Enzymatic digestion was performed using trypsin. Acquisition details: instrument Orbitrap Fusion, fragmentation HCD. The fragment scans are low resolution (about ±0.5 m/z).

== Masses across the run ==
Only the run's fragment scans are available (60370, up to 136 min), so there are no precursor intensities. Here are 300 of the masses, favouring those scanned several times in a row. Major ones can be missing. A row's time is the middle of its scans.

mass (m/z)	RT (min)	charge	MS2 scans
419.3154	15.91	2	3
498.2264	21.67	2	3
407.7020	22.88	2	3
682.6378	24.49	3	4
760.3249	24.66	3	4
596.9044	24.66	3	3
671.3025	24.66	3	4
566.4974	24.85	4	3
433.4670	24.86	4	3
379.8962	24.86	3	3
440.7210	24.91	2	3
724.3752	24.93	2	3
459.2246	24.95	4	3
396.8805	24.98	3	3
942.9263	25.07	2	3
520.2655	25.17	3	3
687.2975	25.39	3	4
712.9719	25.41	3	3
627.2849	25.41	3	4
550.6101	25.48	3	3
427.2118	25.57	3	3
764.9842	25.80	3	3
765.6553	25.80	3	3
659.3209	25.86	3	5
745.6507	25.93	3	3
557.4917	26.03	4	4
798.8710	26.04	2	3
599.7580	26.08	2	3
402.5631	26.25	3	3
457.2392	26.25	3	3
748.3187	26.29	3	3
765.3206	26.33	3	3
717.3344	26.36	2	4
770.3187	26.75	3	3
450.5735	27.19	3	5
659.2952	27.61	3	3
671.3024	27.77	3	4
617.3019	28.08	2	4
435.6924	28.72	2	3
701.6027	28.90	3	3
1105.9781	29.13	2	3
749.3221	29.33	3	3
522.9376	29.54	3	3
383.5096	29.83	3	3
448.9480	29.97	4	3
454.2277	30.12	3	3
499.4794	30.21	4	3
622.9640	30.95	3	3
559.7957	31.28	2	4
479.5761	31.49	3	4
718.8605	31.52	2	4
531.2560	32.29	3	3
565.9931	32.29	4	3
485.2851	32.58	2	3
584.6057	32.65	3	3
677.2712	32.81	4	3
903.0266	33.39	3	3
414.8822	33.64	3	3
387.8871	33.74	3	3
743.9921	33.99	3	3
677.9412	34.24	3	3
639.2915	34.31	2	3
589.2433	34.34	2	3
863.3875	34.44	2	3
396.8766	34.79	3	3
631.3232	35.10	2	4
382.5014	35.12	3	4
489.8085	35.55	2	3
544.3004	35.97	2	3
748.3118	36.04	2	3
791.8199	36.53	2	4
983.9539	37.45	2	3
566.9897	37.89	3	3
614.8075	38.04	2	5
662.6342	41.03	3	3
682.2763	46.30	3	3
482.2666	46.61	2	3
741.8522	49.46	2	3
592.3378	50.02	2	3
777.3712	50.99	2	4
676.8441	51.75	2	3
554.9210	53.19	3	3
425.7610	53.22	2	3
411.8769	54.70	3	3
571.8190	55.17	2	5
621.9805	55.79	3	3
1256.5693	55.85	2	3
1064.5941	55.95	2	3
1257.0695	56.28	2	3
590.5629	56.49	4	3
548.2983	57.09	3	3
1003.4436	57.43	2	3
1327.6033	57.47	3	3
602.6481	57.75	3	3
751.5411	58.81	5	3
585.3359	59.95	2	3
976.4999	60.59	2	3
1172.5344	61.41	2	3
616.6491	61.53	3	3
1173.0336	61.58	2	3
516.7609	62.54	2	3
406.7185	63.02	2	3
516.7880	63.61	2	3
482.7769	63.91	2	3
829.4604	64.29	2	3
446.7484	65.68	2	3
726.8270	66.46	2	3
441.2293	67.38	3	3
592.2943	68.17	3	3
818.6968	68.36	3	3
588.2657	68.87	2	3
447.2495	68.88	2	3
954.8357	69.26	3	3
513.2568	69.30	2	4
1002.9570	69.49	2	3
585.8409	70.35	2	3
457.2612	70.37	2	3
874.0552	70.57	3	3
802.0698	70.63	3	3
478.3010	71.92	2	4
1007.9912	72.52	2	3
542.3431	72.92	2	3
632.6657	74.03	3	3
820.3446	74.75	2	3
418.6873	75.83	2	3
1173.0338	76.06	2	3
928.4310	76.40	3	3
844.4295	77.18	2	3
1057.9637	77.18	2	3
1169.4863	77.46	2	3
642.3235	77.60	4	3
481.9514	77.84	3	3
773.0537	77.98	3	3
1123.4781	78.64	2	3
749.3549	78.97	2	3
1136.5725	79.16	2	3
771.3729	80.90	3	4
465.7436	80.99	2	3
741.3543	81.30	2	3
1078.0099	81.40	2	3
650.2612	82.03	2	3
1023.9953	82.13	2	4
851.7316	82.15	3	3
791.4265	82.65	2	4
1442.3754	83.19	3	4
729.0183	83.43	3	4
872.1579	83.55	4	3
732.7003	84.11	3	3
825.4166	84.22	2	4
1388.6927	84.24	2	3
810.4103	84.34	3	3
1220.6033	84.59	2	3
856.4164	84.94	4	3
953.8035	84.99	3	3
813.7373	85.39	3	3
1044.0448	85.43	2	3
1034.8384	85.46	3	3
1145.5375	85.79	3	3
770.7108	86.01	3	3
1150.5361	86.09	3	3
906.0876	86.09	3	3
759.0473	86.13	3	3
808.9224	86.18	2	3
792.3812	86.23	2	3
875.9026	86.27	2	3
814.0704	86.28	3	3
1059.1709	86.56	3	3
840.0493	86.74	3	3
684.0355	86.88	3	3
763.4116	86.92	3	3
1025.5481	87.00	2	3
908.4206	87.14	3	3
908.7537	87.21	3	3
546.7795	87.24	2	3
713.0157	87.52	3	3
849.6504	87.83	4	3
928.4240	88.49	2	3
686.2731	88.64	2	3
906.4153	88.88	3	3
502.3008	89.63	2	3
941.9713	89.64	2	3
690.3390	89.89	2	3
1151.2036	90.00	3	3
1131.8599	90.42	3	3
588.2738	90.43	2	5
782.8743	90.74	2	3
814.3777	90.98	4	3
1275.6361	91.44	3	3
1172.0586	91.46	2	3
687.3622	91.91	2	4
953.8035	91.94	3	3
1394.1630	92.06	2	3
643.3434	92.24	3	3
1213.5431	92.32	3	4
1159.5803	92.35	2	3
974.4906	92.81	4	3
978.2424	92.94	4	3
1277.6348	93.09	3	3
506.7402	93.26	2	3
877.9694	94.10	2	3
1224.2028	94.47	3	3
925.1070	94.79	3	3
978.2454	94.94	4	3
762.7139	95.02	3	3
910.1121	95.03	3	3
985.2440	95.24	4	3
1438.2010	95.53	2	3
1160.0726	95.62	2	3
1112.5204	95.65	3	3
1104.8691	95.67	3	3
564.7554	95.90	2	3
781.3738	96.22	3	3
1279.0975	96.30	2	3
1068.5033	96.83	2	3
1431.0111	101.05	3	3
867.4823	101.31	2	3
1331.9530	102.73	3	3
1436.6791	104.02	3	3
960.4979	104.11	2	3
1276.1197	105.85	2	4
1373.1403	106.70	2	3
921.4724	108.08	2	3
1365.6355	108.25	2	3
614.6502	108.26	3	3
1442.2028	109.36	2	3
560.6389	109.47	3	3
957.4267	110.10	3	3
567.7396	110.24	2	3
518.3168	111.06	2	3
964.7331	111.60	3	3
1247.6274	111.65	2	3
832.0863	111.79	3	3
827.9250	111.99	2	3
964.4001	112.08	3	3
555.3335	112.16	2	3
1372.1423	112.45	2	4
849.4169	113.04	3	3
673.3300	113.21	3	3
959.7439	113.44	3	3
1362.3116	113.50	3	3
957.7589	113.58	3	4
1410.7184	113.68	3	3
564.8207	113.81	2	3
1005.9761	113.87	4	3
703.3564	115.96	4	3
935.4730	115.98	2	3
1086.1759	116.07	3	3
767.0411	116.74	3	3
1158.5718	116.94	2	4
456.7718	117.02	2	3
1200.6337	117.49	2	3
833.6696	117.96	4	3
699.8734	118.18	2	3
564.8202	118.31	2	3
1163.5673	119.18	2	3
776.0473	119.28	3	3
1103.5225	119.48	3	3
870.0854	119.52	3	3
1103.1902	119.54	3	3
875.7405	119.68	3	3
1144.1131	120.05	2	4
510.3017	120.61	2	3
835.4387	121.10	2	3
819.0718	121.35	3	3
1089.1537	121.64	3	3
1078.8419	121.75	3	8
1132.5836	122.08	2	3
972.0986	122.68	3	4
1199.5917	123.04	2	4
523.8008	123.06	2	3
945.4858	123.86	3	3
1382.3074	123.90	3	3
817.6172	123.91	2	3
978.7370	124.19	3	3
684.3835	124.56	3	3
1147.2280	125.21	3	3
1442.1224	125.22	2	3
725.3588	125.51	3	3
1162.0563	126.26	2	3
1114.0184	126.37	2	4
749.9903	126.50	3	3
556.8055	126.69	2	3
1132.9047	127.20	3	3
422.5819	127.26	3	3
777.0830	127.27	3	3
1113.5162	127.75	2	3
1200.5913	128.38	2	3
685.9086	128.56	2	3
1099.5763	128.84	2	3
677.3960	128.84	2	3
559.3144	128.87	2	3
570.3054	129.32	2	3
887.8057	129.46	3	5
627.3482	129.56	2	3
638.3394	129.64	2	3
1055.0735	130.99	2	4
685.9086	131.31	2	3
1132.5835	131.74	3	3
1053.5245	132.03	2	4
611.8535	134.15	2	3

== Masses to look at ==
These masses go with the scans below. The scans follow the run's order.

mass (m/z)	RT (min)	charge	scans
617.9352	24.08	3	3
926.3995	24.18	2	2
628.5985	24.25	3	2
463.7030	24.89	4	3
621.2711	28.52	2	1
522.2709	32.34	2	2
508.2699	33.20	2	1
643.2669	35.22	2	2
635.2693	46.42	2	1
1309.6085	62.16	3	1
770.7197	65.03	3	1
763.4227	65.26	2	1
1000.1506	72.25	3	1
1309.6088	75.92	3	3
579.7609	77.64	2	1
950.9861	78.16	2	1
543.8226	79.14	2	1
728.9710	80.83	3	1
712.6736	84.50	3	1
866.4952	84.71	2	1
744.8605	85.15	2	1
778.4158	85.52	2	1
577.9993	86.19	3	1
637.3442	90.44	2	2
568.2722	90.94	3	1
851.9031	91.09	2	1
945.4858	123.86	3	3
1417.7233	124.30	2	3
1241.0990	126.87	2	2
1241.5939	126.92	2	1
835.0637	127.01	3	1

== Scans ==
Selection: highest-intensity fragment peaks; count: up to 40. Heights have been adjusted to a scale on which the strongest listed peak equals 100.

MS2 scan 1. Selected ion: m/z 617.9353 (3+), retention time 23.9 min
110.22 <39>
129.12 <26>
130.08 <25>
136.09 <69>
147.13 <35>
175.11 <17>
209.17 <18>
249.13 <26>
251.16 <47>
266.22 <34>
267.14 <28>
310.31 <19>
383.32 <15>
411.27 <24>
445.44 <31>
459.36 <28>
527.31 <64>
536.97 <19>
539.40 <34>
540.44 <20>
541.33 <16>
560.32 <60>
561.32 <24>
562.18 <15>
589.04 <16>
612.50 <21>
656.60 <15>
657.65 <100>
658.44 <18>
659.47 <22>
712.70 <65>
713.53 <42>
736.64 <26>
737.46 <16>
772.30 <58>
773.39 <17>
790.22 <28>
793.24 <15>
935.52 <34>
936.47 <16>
Peak assignments: 147.13 is y1 +K, 310.31 is y2 +Y, 772.30 is y7, 935.52 is y8 +Y, 536.97 is y9 2+ +H, 657.65 is y12 2+ +PGS, 790.22 is y14 2+ +HQ, 527.31 is y14 3+, 560.32 is y15 3+ +V, 589.04 is y16 3+ +S, 175.11 is b2 +SS, 411.27 is b4 +VH, 539.40 is b5 +Q, 459.36 is b9 2+, 656.60 is b12 2+ +YCQ, 736.64 is b14 2+ +GC, 129.12 is y1-H2O, 383.32 is a4, 110.22 is imm. H, 136.09 is imm. Y, 773.39 is y7 13C, 936.47 is y8 13C
Hits:
1. SSVHQPGSHYCQGCAYK (probable, 90%)

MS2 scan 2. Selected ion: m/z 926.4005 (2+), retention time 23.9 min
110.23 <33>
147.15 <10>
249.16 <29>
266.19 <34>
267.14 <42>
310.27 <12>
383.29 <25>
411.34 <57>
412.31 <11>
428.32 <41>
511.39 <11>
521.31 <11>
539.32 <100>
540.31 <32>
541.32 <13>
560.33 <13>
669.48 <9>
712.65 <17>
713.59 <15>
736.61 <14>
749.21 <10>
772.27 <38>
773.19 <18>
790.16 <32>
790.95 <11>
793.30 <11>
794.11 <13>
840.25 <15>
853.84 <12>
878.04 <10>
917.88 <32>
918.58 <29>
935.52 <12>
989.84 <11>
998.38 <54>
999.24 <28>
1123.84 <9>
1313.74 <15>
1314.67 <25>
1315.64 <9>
The same neutral mass as scan 1, at another charge and at about the same time. The peaks in common include scan 1's b4, b5, b14 2+, y2, y7, y8 and y14 2+.
Peak assignments: 310.27 is y2 +YK, 669.48 is y6, 772.27 is y7 +C, 935.52 is y8 +Y, 1313.74 is y12, 790.16 is y14 2+ +HQ, 411.34 is b4, 539.32 is b5 +Q, 736.61 is b14 2+, 521.31 is b5-H2O, 383.29 is a4, 511.39 is a5, 147.15 is y1 or a2, 917.88 is precursor-H2O 2+, 110.23 is imm. H, 412.31 is b4 13C, 540.31 is b5 13C, 773.19 is y7 13C
Hits:
1. SSVHQPGSHYCQGCAYK (probable, 90%)

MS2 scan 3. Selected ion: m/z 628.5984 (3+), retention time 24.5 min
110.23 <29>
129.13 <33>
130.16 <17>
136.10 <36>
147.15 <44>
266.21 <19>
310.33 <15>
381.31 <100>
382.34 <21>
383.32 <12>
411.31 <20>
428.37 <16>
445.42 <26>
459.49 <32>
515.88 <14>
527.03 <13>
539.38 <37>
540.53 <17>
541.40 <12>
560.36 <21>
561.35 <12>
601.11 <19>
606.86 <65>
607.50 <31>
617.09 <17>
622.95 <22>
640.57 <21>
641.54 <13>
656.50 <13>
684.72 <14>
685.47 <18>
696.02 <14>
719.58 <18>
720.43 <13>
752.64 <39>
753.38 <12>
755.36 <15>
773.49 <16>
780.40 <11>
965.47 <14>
Peak assignments: 147.15 is y1 +K, 310.33 is y2 +Y, 381.31 is y3 +A, 411.31 is b4, 539.38 is b5 +Q, 780.40 is b8 +PGS, 459.49 is b9 2+ +H, 752.64 is b14 2+, 129.13 is y1-H2O, 622.95 is precursor-H2O 3+, 110.23 is imm. H, 136.10 is imm. Y, 382.34 is y3 13C, 540.53 is b5 13C
Hits:
1. SSVHQPGSHYC[+31.9898]QGCAYK (unlikely, 20%)
2. SSVHQPGSHYCQGC[+31.9898]AYK (unlikely, 15%)

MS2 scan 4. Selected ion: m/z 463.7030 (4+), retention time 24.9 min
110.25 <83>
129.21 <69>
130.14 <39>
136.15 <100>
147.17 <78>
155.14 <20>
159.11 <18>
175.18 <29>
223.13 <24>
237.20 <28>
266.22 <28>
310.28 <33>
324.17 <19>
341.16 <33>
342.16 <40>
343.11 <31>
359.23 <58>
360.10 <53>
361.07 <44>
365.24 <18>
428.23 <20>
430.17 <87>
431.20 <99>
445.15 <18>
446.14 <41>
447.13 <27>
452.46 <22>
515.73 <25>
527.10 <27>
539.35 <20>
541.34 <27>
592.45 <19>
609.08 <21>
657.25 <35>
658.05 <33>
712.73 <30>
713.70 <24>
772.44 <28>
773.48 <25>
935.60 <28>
Same neutral mass as scan 1, in a different charge state. Recurring here: scan 1's b2, b5, y1, y2, y7, y8, y12 2+ and y14 3+.
Peak assignments: 147.17 is y1 +K, 310.28 is y2 +Y, 541.34 is y5 +GCA, 772.44 is y7 +CQ, 935.60 is y8 +Y, 609.08 is y11 2+ +GSH, 657.25 is y12 2+ +P, 527.10 is y14 3+ +HQ, 175.18 is b2 +SS, 539.35 is b5 +VHQ, 592.45 is b11 2+, 129.21 is y1-H2O, 110.25 is imm. H, 136.15 is imm. Y
Hits:
1. SSVHQPGSHYCQGCAYK (probable, 90%)

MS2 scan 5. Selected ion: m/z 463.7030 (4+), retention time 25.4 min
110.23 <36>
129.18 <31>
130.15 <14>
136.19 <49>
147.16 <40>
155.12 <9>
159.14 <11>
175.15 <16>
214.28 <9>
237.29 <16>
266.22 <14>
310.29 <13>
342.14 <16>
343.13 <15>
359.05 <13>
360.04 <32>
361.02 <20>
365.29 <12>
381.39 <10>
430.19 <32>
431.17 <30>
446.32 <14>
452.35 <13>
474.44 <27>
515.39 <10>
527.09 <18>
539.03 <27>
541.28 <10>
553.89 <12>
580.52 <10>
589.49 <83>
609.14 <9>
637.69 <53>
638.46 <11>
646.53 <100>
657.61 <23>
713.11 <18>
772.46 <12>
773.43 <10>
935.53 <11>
The same precursor as scan 4. Shared peaks include scan 4's y1, y2, y5, y7, y8, y11 2+, y12 2+ and y14 3+.
Peak assignments: 147.16 is y1 +K, 310.29 is y2 +Y, 381.39 is y3 +A, 541.28 is y5 +GC, 772.46 is y7 +CQ, 935.53 is y8 +Y, 580.52 is y10 2+ +SH, 609.14 is y11 2+ +G, 657.61 is y12 2+ +P, 527.09 is y14 3+ +HQ, 175.15 is b2 +SS, 129.18 is y1-H2O, 110.23 is imm. H, 136.19 is imm. Y
Hits:
1. SSVHQPGSHYCQGCAYK (probable, 90%)

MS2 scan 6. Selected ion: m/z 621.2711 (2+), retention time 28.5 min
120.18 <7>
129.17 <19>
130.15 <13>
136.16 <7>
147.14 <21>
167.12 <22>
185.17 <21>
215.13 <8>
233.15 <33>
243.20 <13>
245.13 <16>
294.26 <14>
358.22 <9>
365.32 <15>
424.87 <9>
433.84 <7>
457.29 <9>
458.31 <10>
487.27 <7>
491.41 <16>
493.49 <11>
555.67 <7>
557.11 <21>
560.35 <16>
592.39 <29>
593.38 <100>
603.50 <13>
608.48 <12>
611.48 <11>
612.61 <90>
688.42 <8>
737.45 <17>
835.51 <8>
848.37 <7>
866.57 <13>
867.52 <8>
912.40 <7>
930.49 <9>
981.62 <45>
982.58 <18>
Peak assignments: 147.14 is y1 +K, 294.26 is y2 +F, 365.32 is y3 +A, 493.49 is y4 +K, 608.48 is y5 +D, 737.45 is y6 +E, 866.57 is y7 +E, 433.84 is y7 2+, 981.62 is y8 +D, 491.41 is y8 2+, 557.11 is y9 2+ +M, 129.17 is y1-H2O, 424.87 is y7-H2O 2+, 243.20 is b2-H2O, 358.22 is b3-H2O, 487.27 is b4-H2O, 930.49 is b8-H2O, 233.15 is a2, 612.61 is precursor-H2O 2+, 120.18 is imm. F, 867.52 is y7 13C, 982.58 is y8 13C
Hits:
1. EMDEEDKAFK (confident, 99%)

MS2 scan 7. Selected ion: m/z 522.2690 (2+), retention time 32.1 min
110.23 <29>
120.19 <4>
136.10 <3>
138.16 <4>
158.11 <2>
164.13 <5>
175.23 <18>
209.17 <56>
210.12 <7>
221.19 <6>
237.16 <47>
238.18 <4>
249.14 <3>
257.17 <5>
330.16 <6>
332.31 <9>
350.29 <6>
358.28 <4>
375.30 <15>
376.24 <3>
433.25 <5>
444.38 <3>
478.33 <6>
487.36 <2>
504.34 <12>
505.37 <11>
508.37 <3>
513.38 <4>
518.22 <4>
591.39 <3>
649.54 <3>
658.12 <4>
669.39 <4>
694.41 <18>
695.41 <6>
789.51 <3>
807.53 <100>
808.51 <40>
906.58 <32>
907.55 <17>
Peak assignments: 175.23 is y1 +R, 375.30 is y3 +IS, 591.39 is y5 +TD, 694.41 is y6 +C, 807.53 is y7 +L, 906.58 is y8 +V, 237.16 is b2 +HV, 350.29 is b3 +L, 669.39 is b6 +CTD, 158.11 is y1-NH3, 358.28 is y3-NH3, 789.51 is y7-H2O, 332.31 is b3-H2O, 209.17 is a2, 513.38 is precursor-H2O 2+, 376.24 is y3 13C, 695.41 is y6 13C, 808.51 is y7 13C, 907.55 is y8 13C
Hits:
1. HVLCTDISR (probable, 90%)

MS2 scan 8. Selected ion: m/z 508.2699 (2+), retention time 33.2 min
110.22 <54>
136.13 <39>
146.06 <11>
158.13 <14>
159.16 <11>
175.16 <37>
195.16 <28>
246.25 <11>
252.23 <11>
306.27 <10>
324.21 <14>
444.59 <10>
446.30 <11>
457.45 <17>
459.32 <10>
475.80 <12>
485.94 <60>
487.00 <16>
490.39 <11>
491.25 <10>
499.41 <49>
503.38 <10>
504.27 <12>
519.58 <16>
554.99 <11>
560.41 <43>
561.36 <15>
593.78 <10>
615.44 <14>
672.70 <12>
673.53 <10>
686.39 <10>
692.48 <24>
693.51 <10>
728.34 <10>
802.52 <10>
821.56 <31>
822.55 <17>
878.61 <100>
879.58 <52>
Peak assignments: 175.16 is y1 +R, 692.48 is y5, 821.56 is y6 +E, 878.61 is y7 +G, 195.16 is b2 +HG, 324.21 is b3 +E, 728.34 is b6 +YLQ, 158.13 is y1-NH3, 306.27 is b3-H2O, 499.41 is precursor-H2O 2+, 136.13 is imm. Y, 693.51 is y5 13C, 822.55 is y6 13C, 879.58 is y7 13C
Hits:
1. HGEYLQIR (confident, 99%)

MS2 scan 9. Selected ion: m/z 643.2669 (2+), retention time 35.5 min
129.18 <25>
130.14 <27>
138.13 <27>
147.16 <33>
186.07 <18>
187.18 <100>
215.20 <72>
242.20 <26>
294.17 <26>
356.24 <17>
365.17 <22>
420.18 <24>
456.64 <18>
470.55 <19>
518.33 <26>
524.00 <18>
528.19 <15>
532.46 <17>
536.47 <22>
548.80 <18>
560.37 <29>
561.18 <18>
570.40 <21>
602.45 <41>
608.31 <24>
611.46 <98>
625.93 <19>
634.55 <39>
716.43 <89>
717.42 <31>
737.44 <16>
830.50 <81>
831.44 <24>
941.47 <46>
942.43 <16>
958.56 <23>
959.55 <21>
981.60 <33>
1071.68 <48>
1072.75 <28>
Compared with scan 6, this peptide measures about 43.99 Da heavier. Shared peaks include that scan's y1, y2, y3, y5, y6 and y8.
Peak assignments: 147.16 is y1 +K, 294.17 is y2 +F, 365.17 is y3 +A, 608.31 is y5 +DK, 737.44 is y6 +E, 981.60 is y8 +DE, 420.18 is b3 +(fo)-EM(ox)D, 570.40 is b9 2+, 129.18 is y1-H2O, 130.14 is a1 or y1-NH3, 634.55 is precursor-H2O 2+
Hits:
1. (fo)-EM(ox)DEEDKAFK (probable, 85%)

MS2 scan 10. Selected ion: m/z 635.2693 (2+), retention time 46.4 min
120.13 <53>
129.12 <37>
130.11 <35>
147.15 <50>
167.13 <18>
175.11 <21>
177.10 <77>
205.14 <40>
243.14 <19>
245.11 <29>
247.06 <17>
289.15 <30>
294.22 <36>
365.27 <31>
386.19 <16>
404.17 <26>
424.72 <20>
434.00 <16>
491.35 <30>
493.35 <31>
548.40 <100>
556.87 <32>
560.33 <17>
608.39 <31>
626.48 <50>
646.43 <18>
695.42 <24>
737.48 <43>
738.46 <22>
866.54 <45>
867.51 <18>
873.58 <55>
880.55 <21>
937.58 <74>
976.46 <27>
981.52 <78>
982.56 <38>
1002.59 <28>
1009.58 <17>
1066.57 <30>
Compared with scan 9, this peptide measures about 16.00 Da lighter. Shared peaks include that scan's y1, y2, y3, y5, y6 and y8. Shifted by that mass: that scan's b3 to 404.17.
Peak assignments: 147.15 is y1 +K, 294.22 is y2 +F, 365.27 is y3 +A, 493.35 is y4 +K, 608.39 is y5 +D, 737.48 is y6 +E, 866.54 is y7 +E, 434.00 is y7 2+, 981.52 is y8 +D, 491.35 is y8 2+, 556.87 is y9 2+ +M, 289.15 is b2 +(fo)-EM, 404.17 is b3 +D, 976.46 is b8, 129.12 is y1-H2O, 424.72 is y7-H2O 2+, 386.19 is b3-H2O, 626.48 is precursor-H2O 2+, 120.13 is imm. F, 738.46 is y6 13C, 867.51 is y7 13C, 982.56 is y8 13C
Hits:
1. (fo)-EMDEEDKAFK (probable, 85%)

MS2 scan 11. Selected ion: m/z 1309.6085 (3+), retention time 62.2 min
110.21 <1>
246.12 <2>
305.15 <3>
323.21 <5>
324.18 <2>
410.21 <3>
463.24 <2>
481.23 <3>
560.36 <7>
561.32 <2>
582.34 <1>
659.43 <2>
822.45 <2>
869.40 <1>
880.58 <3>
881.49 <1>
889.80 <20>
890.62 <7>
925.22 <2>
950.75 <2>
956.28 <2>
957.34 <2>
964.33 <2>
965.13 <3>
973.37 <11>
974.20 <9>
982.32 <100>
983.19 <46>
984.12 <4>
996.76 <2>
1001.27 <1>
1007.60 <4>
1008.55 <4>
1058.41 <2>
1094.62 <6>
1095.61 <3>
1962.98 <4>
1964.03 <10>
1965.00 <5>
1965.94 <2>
Peak assignments: nothing assigned
Hits: no reliable match

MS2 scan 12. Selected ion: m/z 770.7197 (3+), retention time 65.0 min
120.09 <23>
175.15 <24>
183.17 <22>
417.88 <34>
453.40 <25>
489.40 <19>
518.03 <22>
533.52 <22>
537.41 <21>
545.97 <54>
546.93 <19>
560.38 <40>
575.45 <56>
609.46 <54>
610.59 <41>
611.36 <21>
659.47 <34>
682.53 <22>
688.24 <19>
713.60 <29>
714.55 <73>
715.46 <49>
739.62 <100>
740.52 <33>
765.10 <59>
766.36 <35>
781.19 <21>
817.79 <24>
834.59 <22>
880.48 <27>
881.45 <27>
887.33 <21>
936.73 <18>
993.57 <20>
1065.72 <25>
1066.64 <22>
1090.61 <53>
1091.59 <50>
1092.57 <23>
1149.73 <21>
Peak assignments: 175.15 is y1 +R, 489.40 is y4 +ANE, 766.36 is y6 +NY, 880.48 is y7 +N, 993.57 is y8 +L, 1090.61 is y9 +P, 545.97 is y9 2+, 609.46 is b5, 834.59 is b7 +PQ, 417.88 is b7 2+, 453.40 is b8 2+ +A, 518.03 is b9 2+ +E, 1149.73 is b10 +D, 575.45 is b10 2+, 659.47 is b12 2+ +AP, 183.17 is a2, 765.10 is precursor-H2O 3+
Hits:
1. PLRLEPQAEDAPLNNYANER (confident, 99%)

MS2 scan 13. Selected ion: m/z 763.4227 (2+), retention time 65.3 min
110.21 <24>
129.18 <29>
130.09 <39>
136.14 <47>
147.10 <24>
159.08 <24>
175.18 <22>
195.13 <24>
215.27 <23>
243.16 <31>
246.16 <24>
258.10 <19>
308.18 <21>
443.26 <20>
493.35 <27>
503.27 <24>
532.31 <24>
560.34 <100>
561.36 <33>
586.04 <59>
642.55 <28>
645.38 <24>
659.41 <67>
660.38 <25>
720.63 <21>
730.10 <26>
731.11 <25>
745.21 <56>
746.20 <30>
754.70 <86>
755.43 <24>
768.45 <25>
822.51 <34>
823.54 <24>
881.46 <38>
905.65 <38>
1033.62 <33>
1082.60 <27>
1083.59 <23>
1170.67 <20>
Peak assignments: 147.10 is y1 +K, 532.31 is y4 +EQQ, 645.38 is y5 +L, 905.65 is y7 +FI, 1033.62 is y8 +Q, 1170.67 is y9 +H, 586.04 is y9 2+, 642.55 is y10 2+ +I, 243.16 is b2 +EI, 493.35 is b4 +IH, 768.45 is b6 +QF, 881.46 is b7 +I, 129.18 is y1-H2O, 130.09 is y1-NH3, 258.10 is y2-NH3, 215.27 is a2, 754.70 is precursor-H2O 2+, 110.21 is imm. H
Hits:
1. EIIHQFILEQQK (confident, 99%)

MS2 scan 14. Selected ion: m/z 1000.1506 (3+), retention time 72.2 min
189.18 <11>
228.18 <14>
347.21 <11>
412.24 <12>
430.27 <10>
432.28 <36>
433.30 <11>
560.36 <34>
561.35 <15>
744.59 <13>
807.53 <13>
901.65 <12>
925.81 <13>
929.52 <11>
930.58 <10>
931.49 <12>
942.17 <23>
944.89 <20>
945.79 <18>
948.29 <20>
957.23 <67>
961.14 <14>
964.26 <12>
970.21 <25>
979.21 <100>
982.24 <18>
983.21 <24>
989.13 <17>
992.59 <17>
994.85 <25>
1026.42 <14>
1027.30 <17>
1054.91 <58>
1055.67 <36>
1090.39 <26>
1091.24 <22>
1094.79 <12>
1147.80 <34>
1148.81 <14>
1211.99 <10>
Peak assignments: nothing assigned
Hits: unknown

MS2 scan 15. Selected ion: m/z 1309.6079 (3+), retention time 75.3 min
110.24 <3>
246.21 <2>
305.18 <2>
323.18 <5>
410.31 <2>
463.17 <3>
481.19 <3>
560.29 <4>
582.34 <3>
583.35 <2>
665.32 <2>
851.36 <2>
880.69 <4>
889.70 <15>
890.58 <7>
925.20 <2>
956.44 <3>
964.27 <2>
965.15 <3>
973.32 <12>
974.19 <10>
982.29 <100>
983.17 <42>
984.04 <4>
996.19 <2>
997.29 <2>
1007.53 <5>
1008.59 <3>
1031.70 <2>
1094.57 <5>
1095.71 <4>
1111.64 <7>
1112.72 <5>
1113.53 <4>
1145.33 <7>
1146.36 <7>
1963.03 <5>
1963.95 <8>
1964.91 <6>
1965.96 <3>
Peak assignments: nothing assigned
Hits: unidentified

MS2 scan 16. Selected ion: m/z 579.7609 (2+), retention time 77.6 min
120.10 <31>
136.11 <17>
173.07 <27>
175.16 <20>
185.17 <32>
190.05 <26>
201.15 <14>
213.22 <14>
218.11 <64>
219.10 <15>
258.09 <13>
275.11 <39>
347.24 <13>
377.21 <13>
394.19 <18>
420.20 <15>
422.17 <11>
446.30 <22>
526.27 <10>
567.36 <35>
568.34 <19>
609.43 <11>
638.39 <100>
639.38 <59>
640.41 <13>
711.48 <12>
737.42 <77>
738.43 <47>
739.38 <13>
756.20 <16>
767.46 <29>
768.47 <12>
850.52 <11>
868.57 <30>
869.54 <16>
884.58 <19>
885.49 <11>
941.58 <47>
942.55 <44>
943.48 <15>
Peak assignments: 175.16 is y1 +R, 420.20 is y3 +MN, 567.36 is y4 +F, 638.39 is y5 +A, 737.42 is y6 +V, 884.58 is y7 +F, 941.58 is y8 +G, 218.11 is b2 +NC, 275.11 is b3 +G, 422.17 is b4 +F, 739.38 is b7 +VAF, 201.15 is b2-NH3, 258.09 is b3-NH3, 190.05 is a2, 394.19 is a4, 120.10 is imm. F, 738.43 is y6 13C, 885.49 is y7 13C
Hits:
1. NCGFVAFMNR (probable, 90%)

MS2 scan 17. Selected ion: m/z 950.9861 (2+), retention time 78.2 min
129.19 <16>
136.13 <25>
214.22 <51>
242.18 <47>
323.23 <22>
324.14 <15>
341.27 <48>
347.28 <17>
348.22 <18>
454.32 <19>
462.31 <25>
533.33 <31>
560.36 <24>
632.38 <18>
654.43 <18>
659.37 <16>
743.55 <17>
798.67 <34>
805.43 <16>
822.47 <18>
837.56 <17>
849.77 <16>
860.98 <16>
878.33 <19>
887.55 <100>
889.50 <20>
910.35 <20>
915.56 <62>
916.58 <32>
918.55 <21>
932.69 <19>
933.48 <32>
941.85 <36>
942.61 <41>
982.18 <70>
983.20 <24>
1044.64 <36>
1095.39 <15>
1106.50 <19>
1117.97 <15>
Peak assignments: 347.28 is y3 +TVK, 462.31 is y4 +N[+0.9840], 533.33 is y5 +A, 632.38 is y6 +V, 915.56 is y9 +PSV, 1044.64 is y10 +E, 242.18 is b2 +QI, 341.27 is b3 +V, 454.32 is b4 +L, 129.19 is y1-H2O, 323.23 is b3-H2O, 654.43 is b6-NH3, 214.22 is a2, 941.85 is precursor-H2O 2+, 916.58 is y9 13C
Hits:
1. QIVLNCGEEPSVVAN[+0.9840]TVK (probable, 85%)

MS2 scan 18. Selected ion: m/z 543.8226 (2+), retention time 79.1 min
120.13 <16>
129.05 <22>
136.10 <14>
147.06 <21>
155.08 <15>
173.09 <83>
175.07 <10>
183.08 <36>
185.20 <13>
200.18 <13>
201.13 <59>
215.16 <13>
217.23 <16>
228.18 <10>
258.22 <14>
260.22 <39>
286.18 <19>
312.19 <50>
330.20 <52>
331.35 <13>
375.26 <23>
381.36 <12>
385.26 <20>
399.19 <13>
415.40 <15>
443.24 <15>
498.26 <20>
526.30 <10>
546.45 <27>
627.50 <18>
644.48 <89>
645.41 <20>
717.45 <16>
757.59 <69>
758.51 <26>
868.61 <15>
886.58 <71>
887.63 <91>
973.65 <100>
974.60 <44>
Peak assignments: 147.06 is y1 +K, 260.22 is y2 +I, 375.26 is y3 +D, 644.48 is y6 +VGL, 757.59 is y7 +L, 886.58 is y8 +E, 973.65 is y9 +S, 201.13 is b2 +LS, 330.20 is b3 +E, 443.24 is b4 +L, 129.05 is y1-H2O, 627.50 is y6-NH3, 868.61 is y8-H2O, 183.08 is b2-H2O, 312.19 is b3-H2O, 173.09 is a2, 645.41 is y6 13C, 758.51 is y7 13C, 974.60 is y9 13C
Hits:
1. LSELVGLDIK (confident, 99%)

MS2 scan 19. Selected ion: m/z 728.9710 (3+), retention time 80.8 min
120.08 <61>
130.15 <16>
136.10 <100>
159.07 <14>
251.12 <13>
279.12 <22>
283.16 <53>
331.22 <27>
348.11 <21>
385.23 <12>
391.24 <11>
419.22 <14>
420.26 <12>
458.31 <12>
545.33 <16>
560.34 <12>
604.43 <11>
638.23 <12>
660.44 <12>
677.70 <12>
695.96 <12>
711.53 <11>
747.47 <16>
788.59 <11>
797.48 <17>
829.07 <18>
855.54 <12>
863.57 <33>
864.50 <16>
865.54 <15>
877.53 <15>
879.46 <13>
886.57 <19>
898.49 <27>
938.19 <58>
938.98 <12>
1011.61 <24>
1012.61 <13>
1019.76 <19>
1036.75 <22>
Peak assignments: 458.31 is y4, 545.33 is y5 +S, 660.44 is y6 +D, 797.48 is y7 +H, 898.49 is y8 +T, 1011.61 is y9 +L, 695.96 is y12 2+ +DTY, 747.47 is y13 2+ +C, 829.07 is y14 2+ +Y, 886.57 is y15 2+ +D, 938.19 is y16 2+ +C, 1019.76 is y17 2+ +Y, 877.53 is y15-H2O 2+, 855.54 is b14-H2O 2+, 283.16 is a2, 120.08 is imm. F, 136.10 is imm. Y, 1012.61 is y9 13C
Hits:
1. FYCDYCDTYLTHDSPSVR (probable, 90%)

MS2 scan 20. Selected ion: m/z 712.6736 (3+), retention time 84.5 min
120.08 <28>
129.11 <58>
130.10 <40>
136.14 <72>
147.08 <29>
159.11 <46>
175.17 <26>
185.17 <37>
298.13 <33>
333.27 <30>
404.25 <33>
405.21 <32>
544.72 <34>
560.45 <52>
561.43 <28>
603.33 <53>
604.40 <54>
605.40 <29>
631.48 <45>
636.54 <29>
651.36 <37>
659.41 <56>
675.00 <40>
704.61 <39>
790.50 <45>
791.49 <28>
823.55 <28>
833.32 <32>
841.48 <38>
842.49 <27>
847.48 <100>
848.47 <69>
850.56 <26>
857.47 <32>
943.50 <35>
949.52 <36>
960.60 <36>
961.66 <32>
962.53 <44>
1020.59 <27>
Peak assignments: nothing assigned
Hits: none found

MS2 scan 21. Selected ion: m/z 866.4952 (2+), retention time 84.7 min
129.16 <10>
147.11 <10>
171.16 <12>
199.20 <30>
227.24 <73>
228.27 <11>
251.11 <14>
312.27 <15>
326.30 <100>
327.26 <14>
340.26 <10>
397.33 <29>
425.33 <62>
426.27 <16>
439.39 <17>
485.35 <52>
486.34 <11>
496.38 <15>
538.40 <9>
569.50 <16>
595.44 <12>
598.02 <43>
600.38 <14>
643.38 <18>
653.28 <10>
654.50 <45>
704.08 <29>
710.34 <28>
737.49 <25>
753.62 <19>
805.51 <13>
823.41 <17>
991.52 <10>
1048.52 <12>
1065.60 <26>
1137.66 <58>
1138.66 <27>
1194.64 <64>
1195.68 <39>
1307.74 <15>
Peak assignments: 147.11 is y1 +K, 485.35 is y5, 600.38 is y6 +D, 737.49 is y7 +H, 1137.66 is y11, 569.50 is y11 2+, 1194.64 is y12 +G, 598.02 is y12 2+, 1307.74 is y13 +I, 654.50 is y13 2+, 704.08 is y14 2+ +V, 753.62 is y15 2+ +V, 227.24 is b2 +LL, 326.30 is b3 +V, 425.33 is b4 +V, 538.40 is b5 +I, 595.44 is b6 +G, 129.16 is y1-H2O, 199.20 is a2, 397.33 is a4, 426.27 is b4 13C, 486.34 is y5 13C, 1138.66 is y11 13C, 1195.68 is y12 13C
Hits:
1. LLVVIGPCSIHDPVAAK (probable, 90%)

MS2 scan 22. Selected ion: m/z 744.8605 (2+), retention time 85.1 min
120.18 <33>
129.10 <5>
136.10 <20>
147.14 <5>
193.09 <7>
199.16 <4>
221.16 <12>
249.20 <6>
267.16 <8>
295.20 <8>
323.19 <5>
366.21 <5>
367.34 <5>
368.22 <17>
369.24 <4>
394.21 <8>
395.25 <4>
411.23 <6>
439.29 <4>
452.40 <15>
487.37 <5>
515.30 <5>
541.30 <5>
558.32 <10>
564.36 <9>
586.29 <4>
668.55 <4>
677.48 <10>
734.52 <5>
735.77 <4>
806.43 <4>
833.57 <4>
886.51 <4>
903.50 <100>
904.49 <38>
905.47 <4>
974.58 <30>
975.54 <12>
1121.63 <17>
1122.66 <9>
Peak assignments: 564.36 is y5, 677.48 is y6 +L, 806.43 is y7 +E, 903.50 is y8 +P, 452.40 is y8 2+, 974.58 is y9 +A, 1121.63 is y10 +F, 221.16 is b2 +GY, 368.22 is b3 +F, 515.30 is b4 +F, 586.29 is b5 +A, 886.51 is y8-NH3, 193.09 is a2, 487.37 is a4, 558.32 is a5, 120.18 is imm. F, 136.10 is imm. Y, 369.24 is b3 13C, 904.49 is y8 13C, 975.54 is y9 13C, 1122.66 is y10 13C
Hits:
1. GYFFAPELSTSNR (confident, 99%)

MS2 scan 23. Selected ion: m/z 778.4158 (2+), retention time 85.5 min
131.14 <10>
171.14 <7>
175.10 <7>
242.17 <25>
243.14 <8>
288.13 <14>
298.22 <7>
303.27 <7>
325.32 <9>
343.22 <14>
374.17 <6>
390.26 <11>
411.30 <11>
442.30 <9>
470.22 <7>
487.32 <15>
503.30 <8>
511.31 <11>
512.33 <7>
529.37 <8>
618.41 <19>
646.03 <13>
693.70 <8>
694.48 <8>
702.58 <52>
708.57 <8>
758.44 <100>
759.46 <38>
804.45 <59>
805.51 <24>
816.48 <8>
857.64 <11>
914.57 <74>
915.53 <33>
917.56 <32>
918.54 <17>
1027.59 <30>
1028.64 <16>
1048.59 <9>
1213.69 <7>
Peak assignments: 175.10 is y1 +R, 390.26 is y3 +QS, 758.44 is y7, 857.64 is y8 +V, 914.57 is y9 +G, 1027.59 is y10 +I, 1213.69 is y11 +W, 242.17 is b2 +LQ, 343.22 is b3 +T, 529.37 is b4 +W, 487.32 is y4-H2O, 325.32 is b3-H2O, 511.31 is b4-H2O, 759.46 is y7 13C, 915.53 is y9 13C, 1028.64 is y10 13C
Hits:
1. LQTWIGVPGVDQSR (confident, 99%)

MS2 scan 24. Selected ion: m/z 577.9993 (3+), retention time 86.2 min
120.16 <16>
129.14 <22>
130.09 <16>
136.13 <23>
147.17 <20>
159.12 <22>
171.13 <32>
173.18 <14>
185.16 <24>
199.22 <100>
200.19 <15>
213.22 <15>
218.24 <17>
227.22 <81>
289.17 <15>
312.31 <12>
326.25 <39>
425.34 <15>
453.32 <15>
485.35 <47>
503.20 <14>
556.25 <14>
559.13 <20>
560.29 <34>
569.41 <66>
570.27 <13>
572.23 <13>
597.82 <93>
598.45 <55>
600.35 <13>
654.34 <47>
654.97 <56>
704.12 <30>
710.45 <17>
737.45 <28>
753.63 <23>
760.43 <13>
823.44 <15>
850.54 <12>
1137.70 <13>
Same neutral mass as scan 21, in a different charge state. Recurring here: scan 21's y6, y7, y11, y11 2+, y12 2+, y13 2+, y14 2+ and y15 2+.
Peak assignments: 147.17 is y1 +K, 218.24 is y2 +A, 289.17 is y3 +A, 485.35 is y5 +PV, 600.35 is y6 +D, 737.45 is y7 +H, 850.54 is y8 +I, 1137.70 is y11 +PCS, 569.41 is y11 2+, 597.82 is y12 2+ +G, 654.34 is y13 2+ +I, 704.12 is y14 2+ +V, 753.63 is y15 2+ +V, 227.22 is b2 +LL, 326.25 is b3 +V, 425.34 is b4 +V, 213.22 is b4 2+, 129.14 is y1-H2O, 560.29 is y11-H2O 2+, 199.22 is a2, 572.23 is precursor-H2O 3+
Hits:
1. LLVVIGPCSIHDPVAAK (probable, 90%)

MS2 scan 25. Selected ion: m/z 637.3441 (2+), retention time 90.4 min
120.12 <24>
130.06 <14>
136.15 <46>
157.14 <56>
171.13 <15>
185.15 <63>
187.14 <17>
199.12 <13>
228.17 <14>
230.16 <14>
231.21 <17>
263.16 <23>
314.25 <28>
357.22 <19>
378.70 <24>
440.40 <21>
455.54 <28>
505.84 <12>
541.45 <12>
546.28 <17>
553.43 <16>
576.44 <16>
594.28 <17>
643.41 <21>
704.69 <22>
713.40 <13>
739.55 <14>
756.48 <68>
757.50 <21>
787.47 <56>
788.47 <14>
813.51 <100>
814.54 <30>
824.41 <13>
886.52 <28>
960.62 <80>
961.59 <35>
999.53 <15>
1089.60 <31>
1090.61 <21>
Peak assignments: 546.28 is y4, 756.48 is y6 +PI, 378.70 is y6 2+, 813.51 is y7 +G, 960.62 is y8 +F, 1089.60 is y9 +E, 185.15 is b2 +AL, 314.25 is b3 +E, 157.14 is a2, 120.12 is imm. F, 757.50 is y6 13C, 814.54 is y7 13C, 961.59 is y8 13C, 1090.61 is y9 13C
Hits:
1. ALEFGPIEELR (confident, 99%)

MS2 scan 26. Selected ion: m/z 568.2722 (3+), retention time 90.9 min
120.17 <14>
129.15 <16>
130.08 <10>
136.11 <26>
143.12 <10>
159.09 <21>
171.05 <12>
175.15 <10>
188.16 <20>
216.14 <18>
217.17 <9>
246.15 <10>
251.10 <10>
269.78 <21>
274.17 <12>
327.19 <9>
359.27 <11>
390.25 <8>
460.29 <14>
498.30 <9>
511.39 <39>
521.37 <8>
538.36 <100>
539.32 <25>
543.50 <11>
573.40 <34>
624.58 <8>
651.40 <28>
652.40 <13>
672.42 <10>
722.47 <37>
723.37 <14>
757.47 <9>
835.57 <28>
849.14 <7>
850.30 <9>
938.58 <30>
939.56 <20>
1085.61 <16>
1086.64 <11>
Peak assignments: 175.15 is y1 +R, 538.36 is y4 +PHE, 269.78 is y4 2+, 651.40 is y5 +L, 722.47 is y6 +A, 835.57 is y7 +L, 938.58 is y8 +C, 1085.61 is y9 +F, 543.50 is y9 2+, 216.14 is b2 +NT, 521.37 is y4-NH3, 327.19 is b3-H2O, 188.16 is a2, 120.17 is imm. F, 159.09 is imm. W, 539.32 is y4 13C, 652.40 is y5 13C, 723.37 is y6 13C, 939.56 is y8 13C, 1086.64 is y9 13C
Hits:
1. NTESWFCLALPHER (probable, 90%)

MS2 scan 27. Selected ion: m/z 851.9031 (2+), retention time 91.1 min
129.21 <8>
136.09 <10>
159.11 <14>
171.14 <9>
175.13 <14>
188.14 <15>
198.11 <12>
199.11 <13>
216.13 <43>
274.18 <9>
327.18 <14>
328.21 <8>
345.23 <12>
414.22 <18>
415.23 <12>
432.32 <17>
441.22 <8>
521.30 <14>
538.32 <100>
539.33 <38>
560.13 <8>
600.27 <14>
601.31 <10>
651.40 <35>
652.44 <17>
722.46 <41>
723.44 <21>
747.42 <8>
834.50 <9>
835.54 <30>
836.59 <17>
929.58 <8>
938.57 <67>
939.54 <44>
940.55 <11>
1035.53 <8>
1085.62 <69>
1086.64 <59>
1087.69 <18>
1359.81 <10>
The same neutral mass as scan 26, at another charge and at about the same time. Shared peaks include that scan's b2, y1, y4, y5, y6, y7, y8 and y9.
Peak assignments: 175.13 is y1 +R, 441.22 is y3 +HE, 538.32 is y4 +P, 651.40 is y5 +L, 722.46 is y6 +A, 835.54 is y7 +L, 938.57 is y8 +C, 1085.62 is y9 +F, 216.13 is b2 +NT, 345.23 is b3 +E, 432.32 is b4 +S, 521.30 is y4-NH3, 198.11 is b2-H2O, 199.11 is b2-NH3, 327.18 is b3-H2O, 414.22 is b4-H2O, 600.27 is b5-H2O, 747.42 is b6-H2O, 1035.53 is b9-NH3, 188.14 is a2, 159.11 is imm. W, 539.33 is y4 13C, 652.44 is y5 13C, 723.44 is y6 13C, 836.59 is y7 13C, 939.54 is y8 13C, 1086.64 is y9 13C
Hits:
1. NTESWFCLALPHER (probable, 90%)

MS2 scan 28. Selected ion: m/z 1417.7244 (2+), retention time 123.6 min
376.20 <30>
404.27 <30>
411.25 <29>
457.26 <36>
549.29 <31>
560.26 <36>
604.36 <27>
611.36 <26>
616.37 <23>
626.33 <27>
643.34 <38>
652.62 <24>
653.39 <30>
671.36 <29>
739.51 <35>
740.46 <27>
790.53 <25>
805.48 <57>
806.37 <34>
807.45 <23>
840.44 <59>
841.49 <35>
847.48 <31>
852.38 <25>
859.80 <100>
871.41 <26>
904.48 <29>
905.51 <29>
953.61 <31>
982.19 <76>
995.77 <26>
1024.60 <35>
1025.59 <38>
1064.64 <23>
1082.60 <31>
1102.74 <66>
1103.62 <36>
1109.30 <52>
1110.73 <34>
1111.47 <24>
Peak assignments: 549.29 is y4, 840.44 is y7 +GYA, 953.61 is y8 +L, 1024.60 is y9 +A, 1082.60 is y20 2+, 457.26 is b4, 671.36 is b6 +TL, 653.39 is b6-H2O, 841.49 is y7 13C
Hits:
1. DVLETLGTDKQPSDVLVALGYASWEK (possible, 60%)

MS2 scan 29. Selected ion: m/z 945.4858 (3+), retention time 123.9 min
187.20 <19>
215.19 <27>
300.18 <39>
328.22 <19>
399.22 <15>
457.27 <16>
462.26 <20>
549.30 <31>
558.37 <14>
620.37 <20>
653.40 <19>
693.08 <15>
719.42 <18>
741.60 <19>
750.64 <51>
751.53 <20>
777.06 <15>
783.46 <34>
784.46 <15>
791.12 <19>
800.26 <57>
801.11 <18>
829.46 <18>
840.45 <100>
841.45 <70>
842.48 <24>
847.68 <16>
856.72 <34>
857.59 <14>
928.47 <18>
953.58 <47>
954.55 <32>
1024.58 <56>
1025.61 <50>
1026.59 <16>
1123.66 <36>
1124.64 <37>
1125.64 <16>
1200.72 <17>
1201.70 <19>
Peak assignments: 462.26 is y3 +WEK, 549.30 is y4 +S, 620.37 is y5 +A, 783.46 is y6 +Y, 840.45 is y7 +G, 953.58 is y8 +L, 1024.58 is y9 +A, 1123.66 is y10 +V, 215.19 is b2 +DV, 328.22 is b3 +L, 457.27 is b4 +E, 558.37 is b5 +T, 829.46 is b8 +LGT, 1200.72 is b11 +DKQ, 693.08 is b13 2+ +PS, 750.64 is b14 2+ +D, 800.26 is b15 2+ +V, 856.72 is b16 2+ +L, 653.40 is b6-H2O, 741.60 is b14-H2O 2+, 791.12 is b15-H2O 2+, 847.68 is b16-H2O 2+, 187.20 is a2, 300.18 is a3, 784.46 is y6 13C, 954.55 is y8 13C
Hits:
1. DVLETLGTDKQPSDVLVALGYASWEK (confident, 99%)

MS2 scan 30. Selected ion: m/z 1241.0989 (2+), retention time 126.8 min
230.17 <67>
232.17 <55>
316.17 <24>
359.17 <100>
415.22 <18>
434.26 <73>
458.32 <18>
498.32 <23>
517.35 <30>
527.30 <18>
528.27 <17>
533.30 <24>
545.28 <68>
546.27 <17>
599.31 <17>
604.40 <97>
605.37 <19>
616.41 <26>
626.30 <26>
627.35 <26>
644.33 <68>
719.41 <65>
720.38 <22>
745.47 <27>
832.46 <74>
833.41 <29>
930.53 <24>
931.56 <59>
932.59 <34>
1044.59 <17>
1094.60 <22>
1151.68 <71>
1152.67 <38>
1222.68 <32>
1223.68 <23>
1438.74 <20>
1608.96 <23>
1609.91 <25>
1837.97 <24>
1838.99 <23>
Peak assignments: 232.17 is y2 +GR, 434.26 is y4 +SD, 533.30 is y5 +V, 604.40 is y6 +A, 719.41 is y7 +D, 832.46 is y8 +I, 931.56 is y9 +V, 1094.60 is y10 +Y, 1151.68 is y11 +G, 1222.68 is y12 +A, 1438.74 is y14 +SE, 1608.96 is y16 +GL, 1837.97 is y18 +TQ, 230.17 is b2 +TQ, 359.17 is b3 +E, 545.28 is b4 +W, 644.33 is b5 +V, 745.47 is b6 +T, 930.53 is b8 +QG, 527.30 is b4-H2O, 626.30 is b5-H2O, 517.35 is a4, 616.41 is a5, 546.27 is b4 13C, 605.37 is y6 13C, 720.38 is y7 13C, 833.41 is y8 13C, 932.59 is y9 13C, 1152.67 is y11 13C, 1223.68 is y12 13C, 1609.91 is y16 13C, 1838.99 is y18 13C
Hits:
1. TQEWVTQGLSEAGYVIDAVSDGR (confident, 99%)

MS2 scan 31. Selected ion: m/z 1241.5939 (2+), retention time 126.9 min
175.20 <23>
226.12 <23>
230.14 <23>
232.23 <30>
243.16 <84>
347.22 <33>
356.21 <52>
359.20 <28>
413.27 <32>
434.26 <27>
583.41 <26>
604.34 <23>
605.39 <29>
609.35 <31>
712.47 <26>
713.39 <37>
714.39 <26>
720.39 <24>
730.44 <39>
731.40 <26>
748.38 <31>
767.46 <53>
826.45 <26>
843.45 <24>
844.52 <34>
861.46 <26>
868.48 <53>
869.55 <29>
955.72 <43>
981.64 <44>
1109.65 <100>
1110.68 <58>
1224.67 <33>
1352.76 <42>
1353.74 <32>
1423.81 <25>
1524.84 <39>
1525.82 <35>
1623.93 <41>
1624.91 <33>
Peak assignments: nothing assigned
Hits: no reliable match

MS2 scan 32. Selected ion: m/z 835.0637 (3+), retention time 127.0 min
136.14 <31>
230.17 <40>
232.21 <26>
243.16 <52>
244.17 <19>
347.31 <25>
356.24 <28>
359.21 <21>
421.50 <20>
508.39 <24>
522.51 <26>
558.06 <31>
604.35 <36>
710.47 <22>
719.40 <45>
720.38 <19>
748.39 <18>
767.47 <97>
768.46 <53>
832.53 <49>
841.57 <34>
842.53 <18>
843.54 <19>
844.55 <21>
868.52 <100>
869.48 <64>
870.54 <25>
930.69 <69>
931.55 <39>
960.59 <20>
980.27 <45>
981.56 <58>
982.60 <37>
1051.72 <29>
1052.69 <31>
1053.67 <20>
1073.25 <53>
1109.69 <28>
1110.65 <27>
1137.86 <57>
Peak assignments: nothing assigned
Hits: none found

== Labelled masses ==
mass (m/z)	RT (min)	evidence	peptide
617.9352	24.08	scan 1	SSVHQPGSHYCQGCAYK
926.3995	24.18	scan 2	SSVHQPGSHYCQGCAYK
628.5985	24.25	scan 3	SSVHQPGSHYC[+31.9898]QGCAYK (only a guess)
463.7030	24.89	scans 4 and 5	SSVHQPGSHYCQGCAYK
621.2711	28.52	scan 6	EMDEEDKAFK
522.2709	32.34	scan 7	HVLCTDISR
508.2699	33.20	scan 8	HGEYLQIR
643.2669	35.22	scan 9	(fo)-EM(ox)DEEDKAFK
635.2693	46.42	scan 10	(fo)-EMDEEDKAFK
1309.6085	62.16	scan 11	unknown
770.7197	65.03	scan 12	PLRLEPQAEDAPLNNYANER
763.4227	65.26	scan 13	EIIHQFILEQQK
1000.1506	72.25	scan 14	unknown
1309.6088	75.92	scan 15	unknown
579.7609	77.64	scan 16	NCGFVAFMNR
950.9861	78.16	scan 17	QIVLNCGEEPSVVAN[+0.9840]TVK
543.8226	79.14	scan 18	LSELVGLDIK
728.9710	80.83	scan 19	FYCDYCDTYLTHDSPSVR
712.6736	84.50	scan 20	unknown
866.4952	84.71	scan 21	LLVVIGPCSIHDPVAAK
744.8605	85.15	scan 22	GYFFAPELSTSNR
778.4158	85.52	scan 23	LQTWIGVPGVDQSR
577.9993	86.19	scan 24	LLVVIGPCSIHDPVAAK
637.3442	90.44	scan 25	ALEFGPIEELR
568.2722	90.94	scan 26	NTESWFCLALPHER
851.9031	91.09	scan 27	NTESWFCLALPHER
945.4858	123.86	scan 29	DVLETLGTDKQPSDVLVALGYASWEK
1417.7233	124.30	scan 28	DVLETLGTDKQPSDVLVALGYASWEK (uncertain)
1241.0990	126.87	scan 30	TQEWVTQGLSEAGYVIDAVSDGR
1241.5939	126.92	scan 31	unknown
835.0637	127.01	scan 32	unknown